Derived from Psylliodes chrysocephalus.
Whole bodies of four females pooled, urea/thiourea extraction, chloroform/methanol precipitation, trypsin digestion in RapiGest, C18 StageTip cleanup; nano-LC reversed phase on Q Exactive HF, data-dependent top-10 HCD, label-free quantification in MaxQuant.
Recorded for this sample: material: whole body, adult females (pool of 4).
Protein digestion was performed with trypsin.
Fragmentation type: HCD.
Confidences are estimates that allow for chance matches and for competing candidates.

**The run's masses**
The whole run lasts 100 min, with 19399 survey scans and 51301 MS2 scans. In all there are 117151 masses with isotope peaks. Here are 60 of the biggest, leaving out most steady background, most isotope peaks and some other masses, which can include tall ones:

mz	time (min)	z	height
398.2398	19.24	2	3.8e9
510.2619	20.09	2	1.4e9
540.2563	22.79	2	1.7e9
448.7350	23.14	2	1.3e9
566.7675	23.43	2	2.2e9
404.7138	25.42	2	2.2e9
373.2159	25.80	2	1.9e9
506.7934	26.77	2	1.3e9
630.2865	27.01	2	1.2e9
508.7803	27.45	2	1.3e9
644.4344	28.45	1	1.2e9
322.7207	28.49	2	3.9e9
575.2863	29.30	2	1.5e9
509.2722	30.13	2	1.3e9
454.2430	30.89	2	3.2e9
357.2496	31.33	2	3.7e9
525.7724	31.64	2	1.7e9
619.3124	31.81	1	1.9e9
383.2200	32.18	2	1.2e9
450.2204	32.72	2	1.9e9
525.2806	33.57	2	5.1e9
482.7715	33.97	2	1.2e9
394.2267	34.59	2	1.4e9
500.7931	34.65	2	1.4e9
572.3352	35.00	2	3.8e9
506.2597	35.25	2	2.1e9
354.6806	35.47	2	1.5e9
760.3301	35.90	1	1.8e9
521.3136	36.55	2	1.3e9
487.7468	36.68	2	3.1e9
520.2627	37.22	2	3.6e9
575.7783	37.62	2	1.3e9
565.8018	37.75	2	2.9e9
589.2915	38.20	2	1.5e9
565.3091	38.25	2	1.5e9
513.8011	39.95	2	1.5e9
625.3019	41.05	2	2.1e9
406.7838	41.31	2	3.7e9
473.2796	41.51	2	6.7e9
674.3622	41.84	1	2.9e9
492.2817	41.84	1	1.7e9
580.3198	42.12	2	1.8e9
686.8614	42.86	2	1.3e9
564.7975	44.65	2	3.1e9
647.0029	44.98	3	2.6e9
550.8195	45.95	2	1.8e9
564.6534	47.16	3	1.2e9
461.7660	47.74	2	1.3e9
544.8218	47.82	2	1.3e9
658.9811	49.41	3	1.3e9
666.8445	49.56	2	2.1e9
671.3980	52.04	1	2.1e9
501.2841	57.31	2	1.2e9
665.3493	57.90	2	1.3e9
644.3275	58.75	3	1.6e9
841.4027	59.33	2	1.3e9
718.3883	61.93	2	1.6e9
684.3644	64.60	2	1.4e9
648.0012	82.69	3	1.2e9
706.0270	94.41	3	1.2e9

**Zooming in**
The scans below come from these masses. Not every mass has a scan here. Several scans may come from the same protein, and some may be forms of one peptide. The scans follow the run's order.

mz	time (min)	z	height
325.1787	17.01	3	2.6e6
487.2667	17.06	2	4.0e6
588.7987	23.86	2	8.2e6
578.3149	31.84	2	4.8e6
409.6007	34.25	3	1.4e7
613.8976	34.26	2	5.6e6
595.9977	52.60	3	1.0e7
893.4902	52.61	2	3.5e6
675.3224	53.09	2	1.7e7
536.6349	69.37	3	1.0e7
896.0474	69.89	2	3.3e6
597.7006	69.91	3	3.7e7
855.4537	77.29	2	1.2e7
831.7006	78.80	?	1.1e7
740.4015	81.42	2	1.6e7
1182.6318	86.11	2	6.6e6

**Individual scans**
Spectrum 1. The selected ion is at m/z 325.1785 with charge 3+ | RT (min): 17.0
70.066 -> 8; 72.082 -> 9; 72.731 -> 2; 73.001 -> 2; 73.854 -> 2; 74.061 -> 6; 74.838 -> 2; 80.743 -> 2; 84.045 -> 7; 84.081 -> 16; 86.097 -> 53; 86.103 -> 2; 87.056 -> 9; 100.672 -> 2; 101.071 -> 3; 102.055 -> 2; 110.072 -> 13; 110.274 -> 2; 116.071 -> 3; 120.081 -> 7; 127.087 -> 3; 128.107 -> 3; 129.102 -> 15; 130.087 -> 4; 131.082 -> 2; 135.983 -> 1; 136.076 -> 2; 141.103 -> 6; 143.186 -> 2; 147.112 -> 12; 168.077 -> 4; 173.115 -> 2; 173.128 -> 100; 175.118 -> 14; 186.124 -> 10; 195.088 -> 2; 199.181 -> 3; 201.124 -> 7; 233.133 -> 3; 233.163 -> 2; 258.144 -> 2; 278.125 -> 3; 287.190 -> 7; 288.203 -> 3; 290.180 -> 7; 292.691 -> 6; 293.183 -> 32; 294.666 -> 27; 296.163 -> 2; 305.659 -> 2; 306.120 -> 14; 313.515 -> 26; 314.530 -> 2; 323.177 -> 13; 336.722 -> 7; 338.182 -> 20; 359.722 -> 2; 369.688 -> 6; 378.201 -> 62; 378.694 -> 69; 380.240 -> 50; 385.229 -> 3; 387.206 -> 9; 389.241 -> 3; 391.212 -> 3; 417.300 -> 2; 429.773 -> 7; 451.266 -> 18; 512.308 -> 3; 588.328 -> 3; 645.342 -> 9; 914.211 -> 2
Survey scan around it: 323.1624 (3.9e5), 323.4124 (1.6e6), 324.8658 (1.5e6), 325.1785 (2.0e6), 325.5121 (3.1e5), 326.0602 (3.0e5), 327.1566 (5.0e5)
Best match: SIQGHLYR
Est. probability: 0.99
Interpreted peaks: y1 at 175.118 | y2 at 338.182 | y3 at 451.266 | y4 at 588.328 | y4(2+) at 294.666 | y5 at 645.342 | y5(2+) at 323.177 | y6(2+) at 387.206 | b2 at 201.124 | y6-17(2+) at 378.694 | a2 at 173.128 | internal GH at 195.088 | immonium Q-17 at 84.045 | immonium L/I at 86.097 | immonium Q at 101.071 | immonium H at 110.072 | immonium Y at 136.076

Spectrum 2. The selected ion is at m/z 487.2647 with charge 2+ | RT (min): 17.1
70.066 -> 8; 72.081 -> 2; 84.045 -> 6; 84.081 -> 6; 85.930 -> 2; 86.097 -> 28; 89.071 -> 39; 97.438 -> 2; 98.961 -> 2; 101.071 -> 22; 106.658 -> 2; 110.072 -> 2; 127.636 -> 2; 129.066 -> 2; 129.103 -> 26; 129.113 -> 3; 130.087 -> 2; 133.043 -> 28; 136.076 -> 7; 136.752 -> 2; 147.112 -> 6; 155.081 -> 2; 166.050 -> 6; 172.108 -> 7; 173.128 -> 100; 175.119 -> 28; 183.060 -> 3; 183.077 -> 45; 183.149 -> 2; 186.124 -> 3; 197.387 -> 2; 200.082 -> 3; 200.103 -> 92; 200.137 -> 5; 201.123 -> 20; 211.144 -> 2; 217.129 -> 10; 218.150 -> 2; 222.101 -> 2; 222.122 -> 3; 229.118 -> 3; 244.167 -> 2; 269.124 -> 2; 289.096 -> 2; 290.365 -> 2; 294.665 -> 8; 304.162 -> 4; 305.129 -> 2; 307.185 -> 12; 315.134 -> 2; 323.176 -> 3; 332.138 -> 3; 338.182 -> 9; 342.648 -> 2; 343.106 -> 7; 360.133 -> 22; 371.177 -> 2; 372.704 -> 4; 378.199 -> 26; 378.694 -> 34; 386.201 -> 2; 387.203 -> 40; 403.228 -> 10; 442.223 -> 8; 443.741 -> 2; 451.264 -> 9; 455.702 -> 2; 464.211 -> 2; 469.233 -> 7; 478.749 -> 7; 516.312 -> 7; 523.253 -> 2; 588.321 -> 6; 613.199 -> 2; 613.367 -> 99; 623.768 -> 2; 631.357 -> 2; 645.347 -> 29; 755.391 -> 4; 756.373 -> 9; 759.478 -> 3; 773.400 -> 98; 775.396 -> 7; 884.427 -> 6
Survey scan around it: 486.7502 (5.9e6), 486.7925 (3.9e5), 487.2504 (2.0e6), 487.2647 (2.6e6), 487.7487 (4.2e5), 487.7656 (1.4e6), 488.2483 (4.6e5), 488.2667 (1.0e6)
The same neutral mass as scan 1, in a different charge state and at about the same time. Recurring here: that scan's y1, y2, y3, y4, y4(2+), y5, y5(2+) and y6(2+).
Best match: SIQGHLYR
Est. probability: 0.99
Interpreted peaks: y1 at 175.119 | y2 at 338.182 | y3 at 451.264 | y4 at 588.321 | y4(2+) at 294.665 | y5 at 645.347 | y5(2+) at 323.176 | y6 at 773.400 | y6(2+) at 387.203 | y7(2+) at 443.741 | b2 at 201.123 | b4 at 386.201 | b5 at 523.253 | y6-17 at 756.373 | y6-17(2+) at 378.694 | a2 at 173.128 | p-17(2+) at 478.749 | immonium Q-17 at 84.045 | immonium L/I at 86.097 | immonium Q at 101.071 | immonium H at 110.072 | immonium R at 129.113 | immonium Y at 136.076
Likely interfering peptide: AQC[Carbamidomethyl]PIVER/2 at m/z 486.75, with b2 at 200.103 | y2 at 304.162 | b3 at 360.133 | y3 at 403.228 | y4 at 516.312 | y5 at 613.367

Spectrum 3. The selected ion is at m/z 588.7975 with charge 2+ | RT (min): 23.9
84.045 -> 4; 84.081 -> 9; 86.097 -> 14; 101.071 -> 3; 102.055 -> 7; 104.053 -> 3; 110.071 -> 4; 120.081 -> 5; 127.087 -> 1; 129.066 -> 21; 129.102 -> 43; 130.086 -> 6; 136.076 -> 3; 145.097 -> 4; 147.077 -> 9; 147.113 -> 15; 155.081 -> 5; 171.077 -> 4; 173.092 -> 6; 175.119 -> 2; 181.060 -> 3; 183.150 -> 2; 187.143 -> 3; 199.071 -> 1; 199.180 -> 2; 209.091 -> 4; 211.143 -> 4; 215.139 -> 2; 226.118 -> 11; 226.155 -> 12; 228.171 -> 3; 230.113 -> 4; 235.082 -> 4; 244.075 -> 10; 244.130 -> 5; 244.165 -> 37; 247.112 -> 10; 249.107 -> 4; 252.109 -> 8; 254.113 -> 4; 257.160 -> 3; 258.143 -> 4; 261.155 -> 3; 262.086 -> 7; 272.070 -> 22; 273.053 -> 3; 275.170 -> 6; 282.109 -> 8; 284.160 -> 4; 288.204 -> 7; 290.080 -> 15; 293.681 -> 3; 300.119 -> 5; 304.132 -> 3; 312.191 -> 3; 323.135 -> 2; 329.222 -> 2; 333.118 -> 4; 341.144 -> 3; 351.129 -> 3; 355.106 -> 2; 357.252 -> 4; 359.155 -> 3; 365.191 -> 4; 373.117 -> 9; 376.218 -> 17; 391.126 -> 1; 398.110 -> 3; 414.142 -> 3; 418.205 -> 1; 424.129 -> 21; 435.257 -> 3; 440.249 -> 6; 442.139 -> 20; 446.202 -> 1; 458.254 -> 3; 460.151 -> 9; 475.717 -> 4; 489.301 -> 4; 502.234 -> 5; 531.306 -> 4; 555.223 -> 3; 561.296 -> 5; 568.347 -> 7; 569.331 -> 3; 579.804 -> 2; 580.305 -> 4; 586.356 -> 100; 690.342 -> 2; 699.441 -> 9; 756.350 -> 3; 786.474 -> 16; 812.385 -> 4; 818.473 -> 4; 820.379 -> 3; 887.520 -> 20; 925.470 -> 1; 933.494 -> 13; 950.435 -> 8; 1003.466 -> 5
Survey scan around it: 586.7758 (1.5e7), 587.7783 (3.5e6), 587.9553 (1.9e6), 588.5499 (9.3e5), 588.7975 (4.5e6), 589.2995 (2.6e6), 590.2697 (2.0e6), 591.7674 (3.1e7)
Best match: EC[Carbamidomethyl]TSIPLTQK
Est. probability: 0.99
Interpreted peaks: y1 at 147.113 | y2 at 275.170 | y3 at 376.218 | y4 at 489.301 | y5 at 586.356 | y5(2+) at 293.681 | y6 at 699.441 | y7 at 786.474 | y8 at 887.520 | b2 at 290.080 | b3 at 391.126 | y1-18 at 129.102 | y1-17 at 130.086 | y2-18 at 257.160 | y2-17 at 258.143 | y5-18 at 568.347 | y5-17 at 569.331 | y8-18(2+) at 435.257 | b2-18 at 272.070 | b3-18 at 373.117 | b4-18 at 460.151 | a1 at 102.055 | a2 at 262.086 | internal PLT at 312.191 | internal PLTQ at 440.249 | immonium E-18 at 84.045 | immonium K-17 at 84.081 | immonium L/I at 86.097 | immonium Q at 101.071
Likely interfering peptide: DKDGQYLLPK/2 at m/z 588.82, with b2 at 244.130 | y2 at 244.165 | y3 at 357.252 | b3 at 359.155 | y7 at 818.473 | b7 at 820.379

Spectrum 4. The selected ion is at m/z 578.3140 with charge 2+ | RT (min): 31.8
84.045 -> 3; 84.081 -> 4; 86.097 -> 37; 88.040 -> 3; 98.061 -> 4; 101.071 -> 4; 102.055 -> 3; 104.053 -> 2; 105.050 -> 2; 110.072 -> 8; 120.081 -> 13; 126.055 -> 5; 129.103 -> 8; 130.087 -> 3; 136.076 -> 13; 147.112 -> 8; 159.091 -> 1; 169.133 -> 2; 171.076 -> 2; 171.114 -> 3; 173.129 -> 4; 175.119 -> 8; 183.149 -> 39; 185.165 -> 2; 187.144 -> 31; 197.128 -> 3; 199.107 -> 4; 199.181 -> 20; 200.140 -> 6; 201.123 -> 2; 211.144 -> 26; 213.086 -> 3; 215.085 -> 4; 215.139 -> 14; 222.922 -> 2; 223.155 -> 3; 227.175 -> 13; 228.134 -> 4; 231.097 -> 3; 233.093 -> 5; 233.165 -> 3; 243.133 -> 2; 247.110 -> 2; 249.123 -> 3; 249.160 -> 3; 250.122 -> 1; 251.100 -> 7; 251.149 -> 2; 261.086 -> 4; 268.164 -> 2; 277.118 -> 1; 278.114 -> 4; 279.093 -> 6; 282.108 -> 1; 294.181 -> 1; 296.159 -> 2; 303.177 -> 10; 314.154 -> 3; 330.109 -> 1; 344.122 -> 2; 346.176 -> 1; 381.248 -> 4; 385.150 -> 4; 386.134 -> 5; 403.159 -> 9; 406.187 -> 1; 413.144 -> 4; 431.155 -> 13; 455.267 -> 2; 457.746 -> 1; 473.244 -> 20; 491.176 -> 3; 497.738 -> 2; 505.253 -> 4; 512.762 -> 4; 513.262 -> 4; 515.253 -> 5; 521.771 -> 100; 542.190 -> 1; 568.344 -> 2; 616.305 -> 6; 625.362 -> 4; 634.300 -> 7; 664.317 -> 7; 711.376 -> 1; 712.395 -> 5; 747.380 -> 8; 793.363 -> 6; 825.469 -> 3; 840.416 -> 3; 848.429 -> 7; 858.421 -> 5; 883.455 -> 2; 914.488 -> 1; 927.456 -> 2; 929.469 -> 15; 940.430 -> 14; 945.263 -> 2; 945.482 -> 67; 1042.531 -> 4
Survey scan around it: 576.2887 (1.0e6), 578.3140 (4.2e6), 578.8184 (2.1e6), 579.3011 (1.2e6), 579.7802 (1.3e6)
Best match: LPPTIEVAC[Carbamidomethyl]R
Est. probability: 0.99
Interpreted peaks: y1 at 175.119 | y3 at 406.187 | y4 at 505.253 | y5 at 634.300 | y6 at 747.380 | y7 at 848.429 | y8 at 945.482 | y8(2+) at 473.244 | y9 at 1042.531 | y9(2+) at 521.771 | b2 at 211.144 | y9-18(2+) at 512.762 | y9-17(2+) at 513.262 | a2 at 183.149 | internal VA at 171.114 | internal TI-28 at 187.144 | internal TI-18 at 197.128 | internal PT at 199.107 | internal TI at 215.139 | internal IE at 243.133 | internal PPT at 296.159 | immonium E-18 at 84.045 | immonium L/I at 86.097 | immonium E at 102.055

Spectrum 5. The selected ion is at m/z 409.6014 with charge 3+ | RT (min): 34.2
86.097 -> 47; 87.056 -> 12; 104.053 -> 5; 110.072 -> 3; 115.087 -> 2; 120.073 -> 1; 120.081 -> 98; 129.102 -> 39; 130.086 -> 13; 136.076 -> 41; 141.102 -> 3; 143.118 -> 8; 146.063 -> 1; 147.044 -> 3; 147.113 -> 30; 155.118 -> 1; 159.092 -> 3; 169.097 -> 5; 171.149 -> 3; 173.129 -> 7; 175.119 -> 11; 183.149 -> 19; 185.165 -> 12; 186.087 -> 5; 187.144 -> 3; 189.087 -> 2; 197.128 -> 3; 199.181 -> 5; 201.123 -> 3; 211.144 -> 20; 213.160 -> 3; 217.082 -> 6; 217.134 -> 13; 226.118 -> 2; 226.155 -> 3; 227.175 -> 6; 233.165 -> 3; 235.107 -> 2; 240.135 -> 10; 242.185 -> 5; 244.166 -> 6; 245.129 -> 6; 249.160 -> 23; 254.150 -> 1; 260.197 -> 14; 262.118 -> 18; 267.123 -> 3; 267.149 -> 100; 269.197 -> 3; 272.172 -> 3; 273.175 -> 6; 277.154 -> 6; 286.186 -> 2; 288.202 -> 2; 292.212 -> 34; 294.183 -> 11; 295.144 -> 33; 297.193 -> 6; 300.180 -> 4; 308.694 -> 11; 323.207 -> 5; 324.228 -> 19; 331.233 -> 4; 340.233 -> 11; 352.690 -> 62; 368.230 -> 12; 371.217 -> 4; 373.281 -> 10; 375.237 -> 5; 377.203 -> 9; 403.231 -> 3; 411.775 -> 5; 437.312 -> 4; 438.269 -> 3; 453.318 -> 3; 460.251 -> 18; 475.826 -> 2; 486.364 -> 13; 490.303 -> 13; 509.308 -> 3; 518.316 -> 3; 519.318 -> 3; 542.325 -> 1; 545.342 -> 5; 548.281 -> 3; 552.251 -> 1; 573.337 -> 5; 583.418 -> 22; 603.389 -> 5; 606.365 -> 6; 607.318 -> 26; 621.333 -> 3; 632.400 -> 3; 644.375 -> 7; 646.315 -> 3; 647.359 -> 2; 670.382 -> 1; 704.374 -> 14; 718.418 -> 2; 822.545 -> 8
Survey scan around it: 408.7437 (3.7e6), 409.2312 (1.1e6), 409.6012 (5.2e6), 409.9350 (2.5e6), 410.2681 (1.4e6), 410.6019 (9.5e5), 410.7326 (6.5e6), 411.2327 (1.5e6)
Best match: YIKPAAPLLLK
Est. probability: 0.99
Interpreted peaks: y1 at 147.113 | y2 at 260.197 | y3 at 373.281 | y3(2+) at 187.144 | y4 at 486.364 | y5 at 583.418 | y5(2+) at 292.212 | y8 at 822.545 | y8(2+) at 411.775 | y9(2+) at 475.826 | b2 at 277.154 | b5 at 573.337 | b6 at 644.375 | b7(2+) at 371.217 | y1-18 at 129.102 | y1-17 at 130.086 | y2-18 at 242.185 | a2 at 249.160 | a5 at 545.342 | internal PAA at 240.135 | internal KPA at 297.193 | internal PLL at 324.228 | internal KPAA at 368.230 | internal PLLL at 437.312 | immonium L/I at 86.097 | immonium Y at 136.076

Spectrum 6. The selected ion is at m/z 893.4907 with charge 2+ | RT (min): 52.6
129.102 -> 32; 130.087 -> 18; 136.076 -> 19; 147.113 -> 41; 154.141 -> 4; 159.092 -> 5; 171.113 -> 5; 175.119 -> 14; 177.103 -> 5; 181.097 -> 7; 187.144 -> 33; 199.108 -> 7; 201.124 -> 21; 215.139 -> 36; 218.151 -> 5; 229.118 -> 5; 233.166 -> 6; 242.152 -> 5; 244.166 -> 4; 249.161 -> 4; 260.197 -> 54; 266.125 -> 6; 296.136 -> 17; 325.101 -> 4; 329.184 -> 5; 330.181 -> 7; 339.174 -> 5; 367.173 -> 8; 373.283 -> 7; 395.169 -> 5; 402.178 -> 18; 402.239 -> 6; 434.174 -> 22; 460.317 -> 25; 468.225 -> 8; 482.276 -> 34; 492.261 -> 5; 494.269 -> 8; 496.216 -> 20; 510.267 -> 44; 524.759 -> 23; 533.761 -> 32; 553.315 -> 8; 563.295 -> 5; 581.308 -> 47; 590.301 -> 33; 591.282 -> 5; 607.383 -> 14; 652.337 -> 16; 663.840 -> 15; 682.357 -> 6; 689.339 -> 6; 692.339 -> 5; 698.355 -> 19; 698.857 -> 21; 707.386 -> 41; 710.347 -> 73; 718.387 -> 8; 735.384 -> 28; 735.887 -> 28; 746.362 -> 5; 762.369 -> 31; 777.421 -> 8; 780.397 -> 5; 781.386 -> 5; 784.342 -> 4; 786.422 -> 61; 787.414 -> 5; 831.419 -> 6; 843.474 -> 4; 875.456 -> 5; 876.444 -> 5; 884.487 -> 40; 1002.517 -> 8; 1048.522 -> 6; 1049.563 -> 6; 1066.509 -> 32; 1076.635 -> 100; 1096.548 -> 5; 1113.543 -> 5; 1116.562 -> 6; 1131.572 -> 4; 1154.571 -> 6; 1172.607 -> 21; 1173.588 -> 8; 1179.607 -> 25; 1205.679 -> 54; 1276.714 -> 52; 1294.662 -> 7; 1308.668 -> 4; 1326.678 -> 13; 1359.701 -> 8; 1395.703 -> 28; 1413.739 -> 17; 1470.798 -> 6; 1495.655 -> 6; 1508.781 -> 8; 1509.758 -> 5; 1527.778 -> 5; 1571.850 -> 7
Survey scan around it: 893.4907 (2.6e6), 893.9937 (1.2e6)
Best match: TITGHAEPTSALFSIIK
Est. probability: 0.99
Interpreted peaks: y1 at 147.113 | y2 at 260.197 | y3 at 373.283 | y4 at 460.317 | y5 at 607.383 | y10 at 1076.635 | y11 at 1205.679 | y12 at 1276.714 | y13(2+) at 707.386 | y14 at 1470.798 | y14(2+) at 735.887 | y15 at 1571.850 | y15(2+) at 786.422 | b2 at 215.139 | b5 at 510.267 | b6 at 581.308 | b7 at 710.347 | b11 at 1066.509 | b11(2+) at 533.761 | b12 at 1179.607 | b12(2+) at 590.301 | b13 at 1326.678 | b13(2+) at 663.840 | y1-18 at 129.102 | y1-17 at 130.087 | y15-18(2+) at 777.421 | b5-18 at 492.261 | b6-18 at 563.295 | b7-18 at 692.339 | b11-18 at 1048.522 | b11-18(2+) at 524.759 | b13-18 at 1308.668 | b14-18 at 1395.703 | b14-18(2+) at 698.355 | b15-18 at 1508.781 | a2 at 187.144 | a5 at 482.276 | a7 at 682.357 | p-18(2+) at 884.487 | internal PT-28 at 171.113 | internal PT-18 at 181.097 | internal PT at 199.108 | internal SI at 201.124 | internal GHA at 266.125 | internal TGH at 296.136 | internal TGHA at 367.173 | internal GHAE at 395.169 | b14-18(2+) M+1 at 698.857

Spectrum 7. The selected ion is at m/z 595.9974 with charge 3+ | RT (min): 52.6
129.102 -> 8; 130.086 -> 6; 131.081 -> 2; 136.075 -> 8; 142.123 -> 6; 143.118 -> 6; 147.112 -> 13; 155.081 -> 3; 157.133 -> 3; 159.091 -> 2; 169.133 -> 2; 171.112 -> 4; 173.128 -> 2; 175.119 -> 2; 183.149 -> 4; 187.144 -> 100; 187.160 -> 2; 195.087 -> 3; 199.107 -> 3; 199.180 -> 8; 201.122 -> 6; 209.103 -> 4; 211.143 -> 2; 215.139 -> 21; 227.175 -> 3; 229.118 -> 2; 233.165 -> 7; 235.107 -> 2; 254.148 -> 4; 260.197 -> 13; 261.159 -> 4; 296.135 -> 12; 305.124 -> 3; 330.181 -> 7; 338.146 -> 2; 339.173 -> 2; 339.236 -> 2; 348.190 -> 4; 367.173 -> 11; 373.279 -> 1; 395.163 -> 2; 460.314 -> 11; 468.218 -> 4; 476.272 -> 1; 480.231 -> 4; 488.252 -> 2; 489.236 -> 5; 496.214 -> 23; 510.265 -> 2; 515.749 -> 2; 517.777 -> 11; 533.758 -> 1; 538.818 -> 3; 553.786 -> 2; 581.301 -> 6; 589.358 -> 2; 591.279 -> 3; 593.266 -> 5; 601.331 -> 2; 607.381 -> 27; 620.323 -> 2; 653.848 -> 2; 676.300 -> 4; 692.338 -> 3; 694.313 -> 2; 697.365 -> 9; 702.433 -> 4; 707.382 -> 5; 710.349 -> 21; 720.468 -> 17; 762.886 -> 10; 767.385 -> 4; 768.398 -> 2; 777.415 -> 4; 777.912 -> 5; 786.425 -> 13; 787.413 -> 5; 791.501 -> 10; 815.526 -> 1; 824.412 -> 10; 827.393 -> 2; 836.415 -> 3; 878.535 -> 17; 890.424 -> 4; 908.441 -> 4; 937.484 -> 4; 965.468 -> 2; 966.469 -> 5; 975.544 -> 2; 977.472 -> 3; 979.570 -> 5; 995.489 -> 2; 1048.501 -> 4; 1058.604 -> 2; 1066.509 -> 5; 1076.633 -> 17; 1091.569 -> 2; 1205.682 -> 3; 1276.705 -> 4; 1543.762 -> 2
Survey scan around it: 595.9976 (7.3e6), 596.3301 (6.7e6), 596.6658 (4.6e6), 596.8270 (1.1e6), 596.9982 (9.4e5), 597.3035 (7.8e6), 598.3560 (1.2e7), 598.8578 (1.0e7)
The same neutral mass as scan 6, at another charge and at about the same time. The peaks in common include scan 6's y3, y4, y5, y10, y11, y12, y13(2+) and y15(2+).
Best match: TITGHAEPTSALFSIIK
Est. probability: 0.99
Interpreted peaks: y1 at 147.112 | y2 at 260.197 | y3 at 373.279 | y3(2+) at 187.144 | y4 at 460.314 | y5 at 607.381 | y6 at 720.468 | y7 at 791.501 | y8 at 878.535 | y9 at 979.570 | y10 at 1076.633 | y10(2+) at 538.818 | y11 at 1205.682 | y12 at 1276.705 | y13(2+) at 707.382 | y15(2+) at 786.425 | b2 at 215.139 | b5 at 510.265 | b6 at 581.301 | b7 at 710.349 | b9 at 908.441 | b10 at 995.489 | b11 at 1066.509 | b11(2+) at 533.758 | y1-18 at 129.102 | y1-17 at 130.086 | y10-18 at 1058.604 | y15-18(2+) at 777.415 | y15-17(2+) at 777.912 | b7-18 at 692.338 | b9-18 at 890.424 | b10-18 at 977.472 | b10-18(2+) at 489.236 | b11-18 at 1048.501 | internal PT-28 at 171.112 | internal SI-28 at 173.128 | internal GH at 195.087 | internal PT at 199.107 | internal II-28 at 199.180 | internal SI at 201.122 | internal HA at 209.103 | internal II at 227.175 | internal LF-28 at 233.165 | internal FS at 235.107 | internal LF at 261.159 | internal TGH at 296.135 | internal LFS-18 at 330.181 | internal HAE at 338.146 | internal LFS at 348.190 | internal TGHA at 367.173

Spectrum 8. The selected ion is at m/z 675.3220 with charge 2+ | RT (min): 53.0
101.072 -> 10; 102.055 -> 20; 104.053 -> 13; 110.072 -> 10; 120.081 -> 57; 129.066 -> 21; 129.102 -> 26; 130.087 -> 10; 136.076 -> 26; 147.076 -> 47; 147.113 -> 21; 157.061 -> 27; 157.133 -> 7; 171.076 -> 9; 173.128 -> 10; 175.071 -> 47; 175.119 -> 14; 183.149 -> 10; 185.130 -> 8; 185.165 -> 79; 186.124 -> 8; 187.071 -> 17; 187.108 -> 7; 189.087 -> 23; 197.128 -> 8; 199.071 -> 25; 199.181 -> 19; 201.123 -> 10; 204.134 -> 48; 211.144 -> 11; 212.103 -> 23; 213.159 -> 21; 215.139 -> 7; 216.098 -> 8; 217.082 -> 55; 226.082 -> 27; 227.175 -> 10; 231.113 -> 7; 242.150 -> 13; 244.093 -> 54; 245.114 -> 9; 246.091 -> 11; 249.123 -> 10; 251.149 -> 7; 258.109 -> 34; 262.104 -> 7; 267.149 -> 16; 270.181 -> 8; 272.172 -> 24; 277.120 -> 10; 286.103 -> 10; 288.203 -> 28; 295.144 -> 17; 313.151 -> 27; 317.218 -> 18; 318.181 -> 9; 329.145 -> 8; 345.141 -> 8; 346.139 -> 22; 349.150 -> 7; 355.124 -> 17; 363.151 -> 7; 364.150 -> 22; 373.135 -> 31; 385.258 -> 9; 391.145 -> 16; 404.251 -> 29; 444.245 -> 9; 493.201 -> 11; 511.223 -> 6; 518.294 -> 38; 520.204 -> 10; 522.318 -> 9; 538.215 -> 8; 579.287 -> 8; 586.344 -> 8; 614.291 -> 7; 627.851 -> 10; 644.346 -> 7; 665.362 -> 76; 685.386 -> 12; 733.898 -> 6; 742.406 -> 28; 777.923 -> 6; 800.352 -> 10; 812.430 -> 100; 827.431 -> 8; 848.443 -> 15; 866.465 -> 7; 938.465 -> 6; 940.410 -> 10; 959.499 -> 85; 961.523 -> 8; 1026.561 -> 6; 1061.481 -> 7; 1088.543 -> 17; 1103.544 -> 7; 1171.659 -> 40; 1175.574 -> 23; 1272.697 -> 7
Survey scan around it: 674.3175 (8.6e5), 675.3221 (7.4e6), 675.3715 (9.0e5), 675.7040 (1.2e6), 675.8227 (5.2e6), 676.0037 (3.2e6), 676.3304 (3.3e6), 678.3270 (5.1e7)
Best match: SSSEFFFNSLGK
Est. probability: 0.99
Interpreted peaks: y1 at 147.113 | y2 at 204.134 | y3 at 317.218 | y4 at 404.251 | y5 at 518.294 | y6 at 665.362 | y7 at 812.430 | y8 at 959.499 | y9 at 1088.543 | y10 at 1175.574 | b2 at 175.071 | b3 at 262.104 | b4 at 391.145 | b5 at 538.215 | y1-18 at 129.102 | y1-17 at 130.087 | y2-18 at 186.124 | y2-17 at 187.108 | y10-18(2+) at 579.287 | b2-18 at 157.061 | b3-18 at 244.093 | b4-18 at 373.135 | b5-18 at 520.204 | a2 at 147.076 | a4 at 363.151 | internal SL-28 at 173.128 | internal SE-28 at 189.087 | internal SE-18 at 199.071 | internal SL at 201.123 | internal SE at 217.082 | internal EF-28 at 249.123 | internal FF-28 at 267.149 | internal EF at 277.120 | internal FF at 295.144 | internal SEF-18 at 346.139 | internal FNS at 349.150 | internal SEF at 364.150 | internal SEFF at 511.223 | immonium E at 102.055 | immonium F at 120.081

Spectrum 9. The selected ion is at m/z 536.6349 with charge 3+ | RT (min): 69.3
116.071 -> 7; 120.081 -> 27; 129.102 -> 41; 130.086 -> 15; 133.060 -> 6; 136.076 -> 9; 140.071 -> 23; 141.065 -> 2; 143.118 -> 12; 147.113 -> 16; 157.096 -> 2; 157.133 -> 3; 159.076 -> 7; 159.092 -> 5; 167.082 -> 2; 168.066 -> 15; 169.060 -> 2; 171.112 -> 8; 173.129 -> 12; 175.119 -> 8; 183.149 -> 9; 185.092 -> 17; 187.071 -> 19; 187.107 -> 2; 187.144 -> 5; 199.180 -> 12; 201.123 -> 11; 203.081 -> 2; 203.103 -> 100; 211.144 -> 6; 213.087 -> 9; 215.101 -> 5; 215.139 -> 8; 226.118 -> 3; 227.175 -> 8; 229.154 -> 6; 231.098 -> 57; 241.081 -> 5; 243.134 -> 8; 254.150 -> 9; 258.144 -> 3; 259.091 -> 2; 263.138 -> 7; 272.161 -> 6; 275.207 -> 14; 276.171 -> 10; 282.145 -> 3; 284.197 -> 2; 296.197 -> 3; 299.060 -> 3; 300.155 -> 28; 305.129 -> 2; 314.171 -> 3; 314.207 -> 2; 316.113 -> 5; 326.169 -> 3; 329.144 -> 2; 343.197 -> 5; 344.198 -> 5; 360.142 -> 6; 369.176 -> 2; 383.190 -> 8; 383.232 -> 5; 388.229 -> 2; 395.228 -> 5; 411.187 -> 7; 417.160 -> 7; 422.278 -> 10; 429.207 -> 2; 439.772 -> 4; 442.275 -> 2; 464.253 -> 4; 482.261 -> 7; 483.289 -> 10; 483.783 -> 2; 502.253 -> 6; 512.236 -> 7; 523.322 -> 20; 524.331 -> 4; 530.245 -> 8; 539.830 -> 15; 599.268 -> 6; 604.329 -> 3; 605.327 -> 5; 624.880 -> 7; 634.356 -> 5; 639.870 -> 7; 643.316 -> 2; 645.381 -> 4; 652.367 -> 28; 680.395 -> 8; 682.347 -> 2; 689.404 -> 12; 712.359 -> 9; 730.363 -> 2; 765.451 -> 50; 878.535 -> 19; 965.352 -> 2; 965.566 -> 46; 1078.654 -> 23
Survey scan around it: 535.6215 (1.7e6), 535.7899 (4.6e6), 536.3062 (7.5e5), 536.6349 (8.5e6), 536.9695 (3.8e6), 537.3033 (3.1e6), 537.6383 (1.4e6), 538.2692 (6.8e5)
Best match: TEEGILSILETFKK
Est. probability: 0.99
Interpreted peaks: y1 at 147.113 | y2 at 275.207 | y3 at 422.278 | y4 at 523.322 | y5 at 652.367 | y6 at 765.451 | y6(2+) at 383.232 | y7 at 878.535 | y7(2+) at 439.772 | y8 at 965.566 | y8(2+) at 483.289 | y9 at 1078.654 | y9(2+) at 539.830 | y11(2+) at 624.880 | y12(2+) at 689.404 | b2 at 231.098 | b3 at 360.142 | b4 at 417.160 | b5 at 530.245 | b7 at 730.363 | y1-18 at 129.102 | y1-17 at 130.086 | y5-18 at 634.356 | y12-18(2+) at 680.395 | b2-18 at 213.087 | b5-18 at 512.236 | b7-18 at 712.359 | a2 at 203.103 | a5 at 502.253 | internal GI-28 at 143.118 | internal EG-28 at 159.076 | internal EG-18 at 169.060 | internal GI at 171.112 | internal LS-28 at 173.129 | internal EG at 187.071 | internal IL-28 at 199.180 | internal LS at 201.123 | internal LE-28 at 215.139 | internal IL at 227.175 | internal EE-18 at 241.081 | internal LE at 243.134 | internal EE at 259.091 | internal FK at 276.171 | internal EGI-18 at 282.145 | internal GIL at 284.197 | internal ILS-18 at 296.197 | internal EGI at 300.155 | internal ILS at 314.207 | internal EEG at 316.113 | immonium F at 120.081

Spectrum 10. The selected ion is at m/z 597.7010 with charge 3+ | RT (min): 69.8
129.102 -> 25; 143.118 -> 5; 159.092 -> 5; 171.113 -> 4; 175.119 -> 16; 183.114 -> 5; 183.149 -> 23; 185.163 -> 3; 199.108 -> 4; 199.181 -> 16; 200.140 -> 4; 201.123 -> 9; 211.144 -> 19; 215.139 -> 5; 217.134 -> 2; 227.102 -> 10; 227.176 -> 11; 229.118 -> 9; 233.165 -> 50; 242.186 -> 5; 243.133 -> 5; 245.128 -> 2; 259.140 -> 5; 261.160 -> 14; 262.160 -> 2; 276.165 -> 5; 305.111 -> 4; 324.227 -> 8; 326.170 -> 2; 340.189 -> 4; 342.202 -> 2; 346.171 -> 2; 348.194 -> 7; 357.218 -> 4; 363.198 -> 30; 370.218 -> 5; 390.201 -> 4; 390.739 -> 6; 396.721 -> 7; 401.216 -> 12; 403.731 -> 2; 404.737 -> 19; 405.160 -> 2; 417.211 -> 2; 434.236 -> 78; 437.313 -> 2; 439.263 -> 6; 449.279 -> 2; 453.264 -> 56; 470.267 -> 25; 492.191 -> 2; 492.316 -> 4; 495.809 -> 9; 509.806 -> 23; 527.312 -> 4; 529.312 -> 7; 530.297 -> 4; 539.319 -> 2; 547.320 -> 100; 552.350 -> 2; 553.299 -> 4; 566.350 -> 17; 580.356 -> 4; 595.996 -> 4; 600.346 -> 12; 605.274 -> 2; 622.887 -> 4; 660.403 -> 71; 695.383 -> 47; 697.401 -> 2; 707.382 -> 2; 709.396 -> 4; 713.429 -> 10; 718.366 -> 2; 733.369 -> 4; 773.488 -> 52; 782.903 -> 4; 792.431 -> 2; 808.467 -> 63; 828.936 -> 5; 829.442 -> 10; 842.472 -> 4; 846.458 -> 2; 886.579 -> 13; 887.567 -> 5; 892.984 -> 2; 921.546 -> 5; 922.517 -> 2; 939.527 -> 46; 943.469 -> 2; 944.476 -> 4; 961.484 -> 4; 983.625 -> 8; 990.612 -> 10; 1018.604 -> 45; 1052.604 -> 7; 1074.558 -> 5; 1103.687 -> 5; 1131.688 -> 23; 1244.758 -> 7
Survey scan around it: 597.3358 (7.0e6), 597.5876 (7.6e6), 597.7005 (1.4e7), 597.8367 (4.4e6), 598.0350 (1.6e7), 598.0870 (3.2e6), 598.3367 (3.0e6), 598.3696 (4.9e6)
Best match: VNRPIDLPILLIASTR
Est. probability: 0.99
Interpreted peaks: y1 at 175.119 | y2 at 276.165 | y3 at 363.198 | y4 at 434.236 | y5 at 547.320 | y6 at 660.403 | y7 at 773.488 | y8 at 886.579 | y9 at 983.625 | y9(2+) at 492.316 | b3 at 370.218 | b5 at 580.356 | b6 at 695.383 | b6(2+) at 348.194 | b7 at 808.467 | b7(2+) at 404.737 | b8(2+) at 453.264 | b9 at 1018.604 | b9(2+) at 509.806 | b10 at 1131.688 | b10(2+) at 566.350 | b11(2+) at 622.887 | y2-17 at 259.140 | y3-17 at 346.171 | y4-17 at 417.211 | y5-18 at 529.312 | y5-17 at 530.297 | a9 at 990.612 | a10 at 1103.687 | internal PI-28 at 183.149 | internal IL-28 at 199.181 | internal ID-28 at 201.123 | internal PI at 211.144 | internal IL at 227.176 | internal ID at 229.118 | internal LPI at 324.227 | internal PID at 326.170 | internal IDL at 342.202 | internal LPIL at 437.313

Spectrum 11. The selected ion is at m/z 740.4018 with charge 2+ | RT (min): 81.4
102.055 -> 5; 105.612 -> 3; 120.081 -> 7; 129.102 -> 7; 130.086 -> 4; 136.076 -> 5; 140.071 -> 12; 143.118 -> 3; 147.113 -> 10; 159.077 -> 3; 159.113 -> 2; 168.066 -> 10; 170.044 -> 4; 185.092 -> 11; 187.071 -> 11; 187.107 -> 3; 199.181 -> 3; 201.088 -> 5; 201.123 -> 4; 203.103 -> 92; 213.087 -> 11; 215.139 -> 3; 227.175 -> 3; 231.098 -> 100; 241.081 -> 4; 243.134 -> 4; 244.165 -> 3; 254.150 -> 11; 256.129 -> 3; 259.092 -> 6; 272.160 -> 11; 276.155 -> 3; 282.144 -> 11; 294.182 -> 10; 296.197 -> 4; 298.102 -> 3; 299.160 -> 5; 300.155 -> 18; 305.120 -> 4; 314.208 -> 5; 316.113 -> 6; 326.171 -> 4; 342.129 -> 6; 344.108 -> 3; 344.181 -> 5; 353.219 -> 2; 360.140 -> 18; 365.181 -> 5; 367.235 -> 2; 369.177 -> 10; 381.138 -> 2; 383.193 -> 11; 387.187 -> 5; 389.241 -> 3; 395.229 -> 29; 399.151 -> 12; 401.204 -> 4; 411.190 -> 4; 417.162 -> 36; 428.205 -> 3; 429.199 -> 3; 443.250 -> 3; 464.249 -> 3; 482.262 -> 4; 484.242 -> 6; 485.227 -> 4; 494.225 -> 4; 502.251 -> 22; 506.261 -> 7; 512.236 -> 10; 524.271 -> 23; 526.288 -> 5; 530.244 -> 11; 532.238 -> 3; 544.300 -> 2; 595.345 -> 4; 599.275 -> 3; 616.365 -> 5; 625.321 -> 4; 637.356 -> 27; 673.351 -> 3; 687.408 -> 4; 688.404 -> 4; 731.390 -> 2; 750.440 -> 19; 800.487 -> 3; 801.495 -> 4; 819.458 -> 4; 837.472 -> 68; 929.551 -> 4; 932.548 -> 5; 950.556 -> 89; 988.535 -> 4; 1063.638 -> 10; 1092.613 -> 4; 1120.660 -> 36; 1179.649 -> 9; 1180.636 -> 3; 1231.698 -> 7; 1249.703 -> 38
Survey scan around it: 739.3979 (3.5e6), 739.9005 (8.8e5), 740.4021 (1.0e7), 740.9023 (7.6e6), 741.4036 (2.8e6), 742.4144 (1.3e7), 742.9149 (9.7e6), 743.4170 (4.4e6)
Compared with scan 9, the neutral mass is about 128.09 Da lighter. Recurring here: that scan's b2, b3, b4, b5 and y1. Moved by the same mass: that scan's y3 to 294.182 (y2 here), y4 to 395.229 (y3 here), y5 to 524.271 (y4 here), y6 to 637.356 (y5 here), y7 to 750.440 (y6 here).
Best match: TEEGILSILETFK
Est. probability: 0.99
Interpreted peaks: y1 at 147.113 | y2 at 294.182 | y3 at 395.229 | y4 at 524.271 | y5 at 637.356 | y6 at 750.440 | y7 at 837.472 | y8 at 950.556 | y9 at 1063.638 | y10 at 1120.660 | y11 at 1249.703 | b2 at 231.098 | b3 at 360.140 | b4 at 417.162 | b5 at 530.244 | y1-18 at 129.102 | y1-17 at 130.086 | y4-18 at 506.261 | y7-18 at 819.458 | y8-18 at 932.548 | y11-18 at 1231.698 | b2-18 at 213.087 | b3-18 at 342.129 | b4-18 at 399.151 | b5-18 at 512.236 | b6-18 at 625.321 | a2 at 203.103 | a5 at 502.251 | p-18(2+) at 731.390 | internal EG-28 at 159.077 | internal EG at 187.071 | internal IL-28 at 199.181 | internal LS at 201.123 | internal LE-28 at 215.139 | internal IL at 227.175 | internal EE-18 at 241.081 | internal LE at 243.134 | internal EE at 259.092 | internal EGI-18 at 282.144 | internal ILS-18 at 296.197 | internal EEG-18 at 298.102 | internal EGI at 300.155 | internal ILS at 314.208 | internal EEG at 316.113 | internal LET-18 at 326.171 | internal LET at 344.181 | internal EEGI at 429.199 | internal SILE at 443.250 | immonium E at 102.055 | immonium F at 120.081

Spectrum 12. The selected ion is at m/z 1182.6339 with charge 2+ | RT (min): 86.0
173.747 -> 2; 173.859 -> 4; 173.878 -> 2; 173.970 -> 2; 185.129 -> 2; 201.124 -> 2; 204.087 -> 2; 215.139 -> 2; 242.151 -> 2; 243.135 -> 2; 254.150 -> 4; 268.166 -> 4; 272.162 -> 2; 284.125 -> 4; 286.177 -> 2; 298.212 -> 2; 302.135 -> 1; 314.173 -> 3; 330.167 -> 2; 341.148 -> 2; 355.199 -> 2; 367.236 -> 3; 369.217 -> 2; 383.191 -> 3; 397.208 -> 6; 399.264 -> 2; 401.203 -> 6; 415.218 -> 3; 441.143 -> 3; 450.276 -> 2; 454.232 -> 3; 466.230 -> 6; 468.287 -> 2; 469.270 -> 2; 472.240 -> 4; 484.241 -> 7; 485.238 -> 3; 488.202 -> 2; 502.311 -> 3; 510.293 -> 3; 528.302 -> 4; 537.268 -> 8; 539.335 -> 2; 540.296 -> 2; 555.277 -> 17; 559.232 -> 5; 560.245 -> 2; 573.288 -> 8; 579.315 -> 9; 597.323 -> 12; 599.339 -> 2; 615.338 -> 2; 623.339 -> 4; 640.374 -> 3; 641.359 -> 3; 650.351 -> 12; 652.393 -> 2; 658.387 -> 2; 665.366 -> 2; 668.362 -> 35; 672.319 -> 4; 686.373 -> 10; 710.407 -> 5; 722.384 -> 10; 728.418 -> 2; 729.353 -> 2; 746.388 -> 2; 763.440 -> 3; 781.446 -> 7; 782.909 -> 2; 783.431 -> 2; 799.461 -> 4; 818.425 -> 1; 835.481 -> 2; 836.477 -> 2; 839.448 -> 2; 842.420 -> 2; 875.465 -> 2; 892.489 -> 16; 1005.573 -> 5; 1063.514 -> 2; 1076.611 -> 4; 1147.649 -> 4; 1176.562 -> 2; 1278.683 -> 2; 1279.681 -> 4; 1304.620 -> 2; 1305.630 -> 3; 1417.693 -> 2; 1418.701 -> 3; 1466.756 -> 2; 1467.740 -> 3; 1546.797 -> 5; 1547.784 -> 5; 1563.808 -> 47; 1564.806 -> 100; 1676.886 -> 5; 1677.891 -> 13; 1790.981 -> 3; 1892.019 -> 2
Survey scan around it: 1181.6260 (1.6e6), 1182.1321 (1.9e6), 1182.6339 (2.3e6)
Best match: ASIEATLIPGMMAAIGLGYNQIK isolated at M+2
Est. probability: 0.99
Interpreted peaks: y5 at 665.366 | y6 at 722.384 | y8 at 892.489 | y9 at 1005.573 | y10 at 1076.611 | y11 at 1147.649 | y12 at 1278.683 | y14 at 1466.756 | y15 at 1563.808 | y16 at 1676.886 | b3 at 272.162 | b4 at 401.203 | b5 at 472.240 | b6 at 573.288 | b7 at 686.373 | b8 at 799.461 | y8-17 at 875.465 | b3-18 at 254.150 | b4-18 at 383.191 | b5-18 at 454.232 | b6-18 at 555.277 | b7-18 at 668.362 | b8-18 at 781.446 | internal AIG at 242.151 | internal IPG at 268.166 | internal EAT-18 at 284.125 | internal ATL at 286.177 | internal EAT at 302.135 | internal IEA at 314.173 | internal SIE at 330.167 | internal IEAT at 415.218 | internal PGMMA at 488.202 | y12 M+1 at 1279.681 | y15 M+1 at 1564.806 | y16 M+1 at 1677.891

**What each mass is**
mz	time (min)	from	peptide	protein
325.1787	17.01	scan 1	SIQGHLYR	Uncharacterized protein (A0A9P0GMS7)
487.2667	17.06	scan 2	SIQGHLYR	Uncharacterized protein (A0A9P0GMS7)
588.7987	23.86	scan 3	EC[Carbamidomethyl]TSIPLTQK	Uncharacterized protein (A0A9P0GMS7)
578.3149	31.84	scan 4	LPPTIEVAC[Carbamidomethyl]R	Uncharacterized protein (A0A9P0GMS7)
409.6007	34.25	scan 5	YIKPAAPLLLK	Uncharacterized protein (A0A9P0GMS7)
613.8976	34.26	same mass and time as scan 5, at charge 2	YIKPAAPLLLK	Uncharacterized protein (A0A9P0GMS7)
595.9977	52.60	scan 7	TITGHAEPTSALFSIIK	Uncharacterized protein (A0A9P0GMS7)
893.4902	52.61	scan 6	TITGHAEPTSALFSIIK	Uncharacterized protein (A0A9P0GMS7)
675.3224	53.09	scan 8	SSSEFFFNSLGK	Uncharacterized protein (A0A9P0GMS7)
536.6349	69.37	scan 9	TEEGILSILETFKK	Uncharacterized protein (A0A9P0GMS7)
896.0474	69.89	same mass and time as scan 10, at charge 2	VNRPIDLPILLIASTR	Uncharacterized protein (A0A9P0GMS7)
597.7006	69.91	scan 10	VNRPIDLPILLIASTR	Uncharacterized protein (A0A9P0GMS7)
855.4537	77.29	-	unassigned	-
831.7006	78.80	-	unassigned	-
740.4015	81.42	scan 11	TEEGILSILETFK	Uncharacterized protein (A0A9P0GMS7)
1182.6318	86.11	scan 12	ASIEATLIPGMMAAIGLGYNQIK isolated at M+2	Uncharacterized protein (A0A9P0GMS7)

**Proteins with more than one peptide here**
- Scans 1, 2, 3, 4, 5, 6, 7, 8, 9, 10, 11 and 12: 10 peptides of Uncharacterized protein (PSYICH_LOCUS14928, A0A9P0GMS7). These scans cover residues 324-340, 409-438, 456-463, 604-626, 629-638, 681-691, 772-781 and 785-796 of its 2132 residues.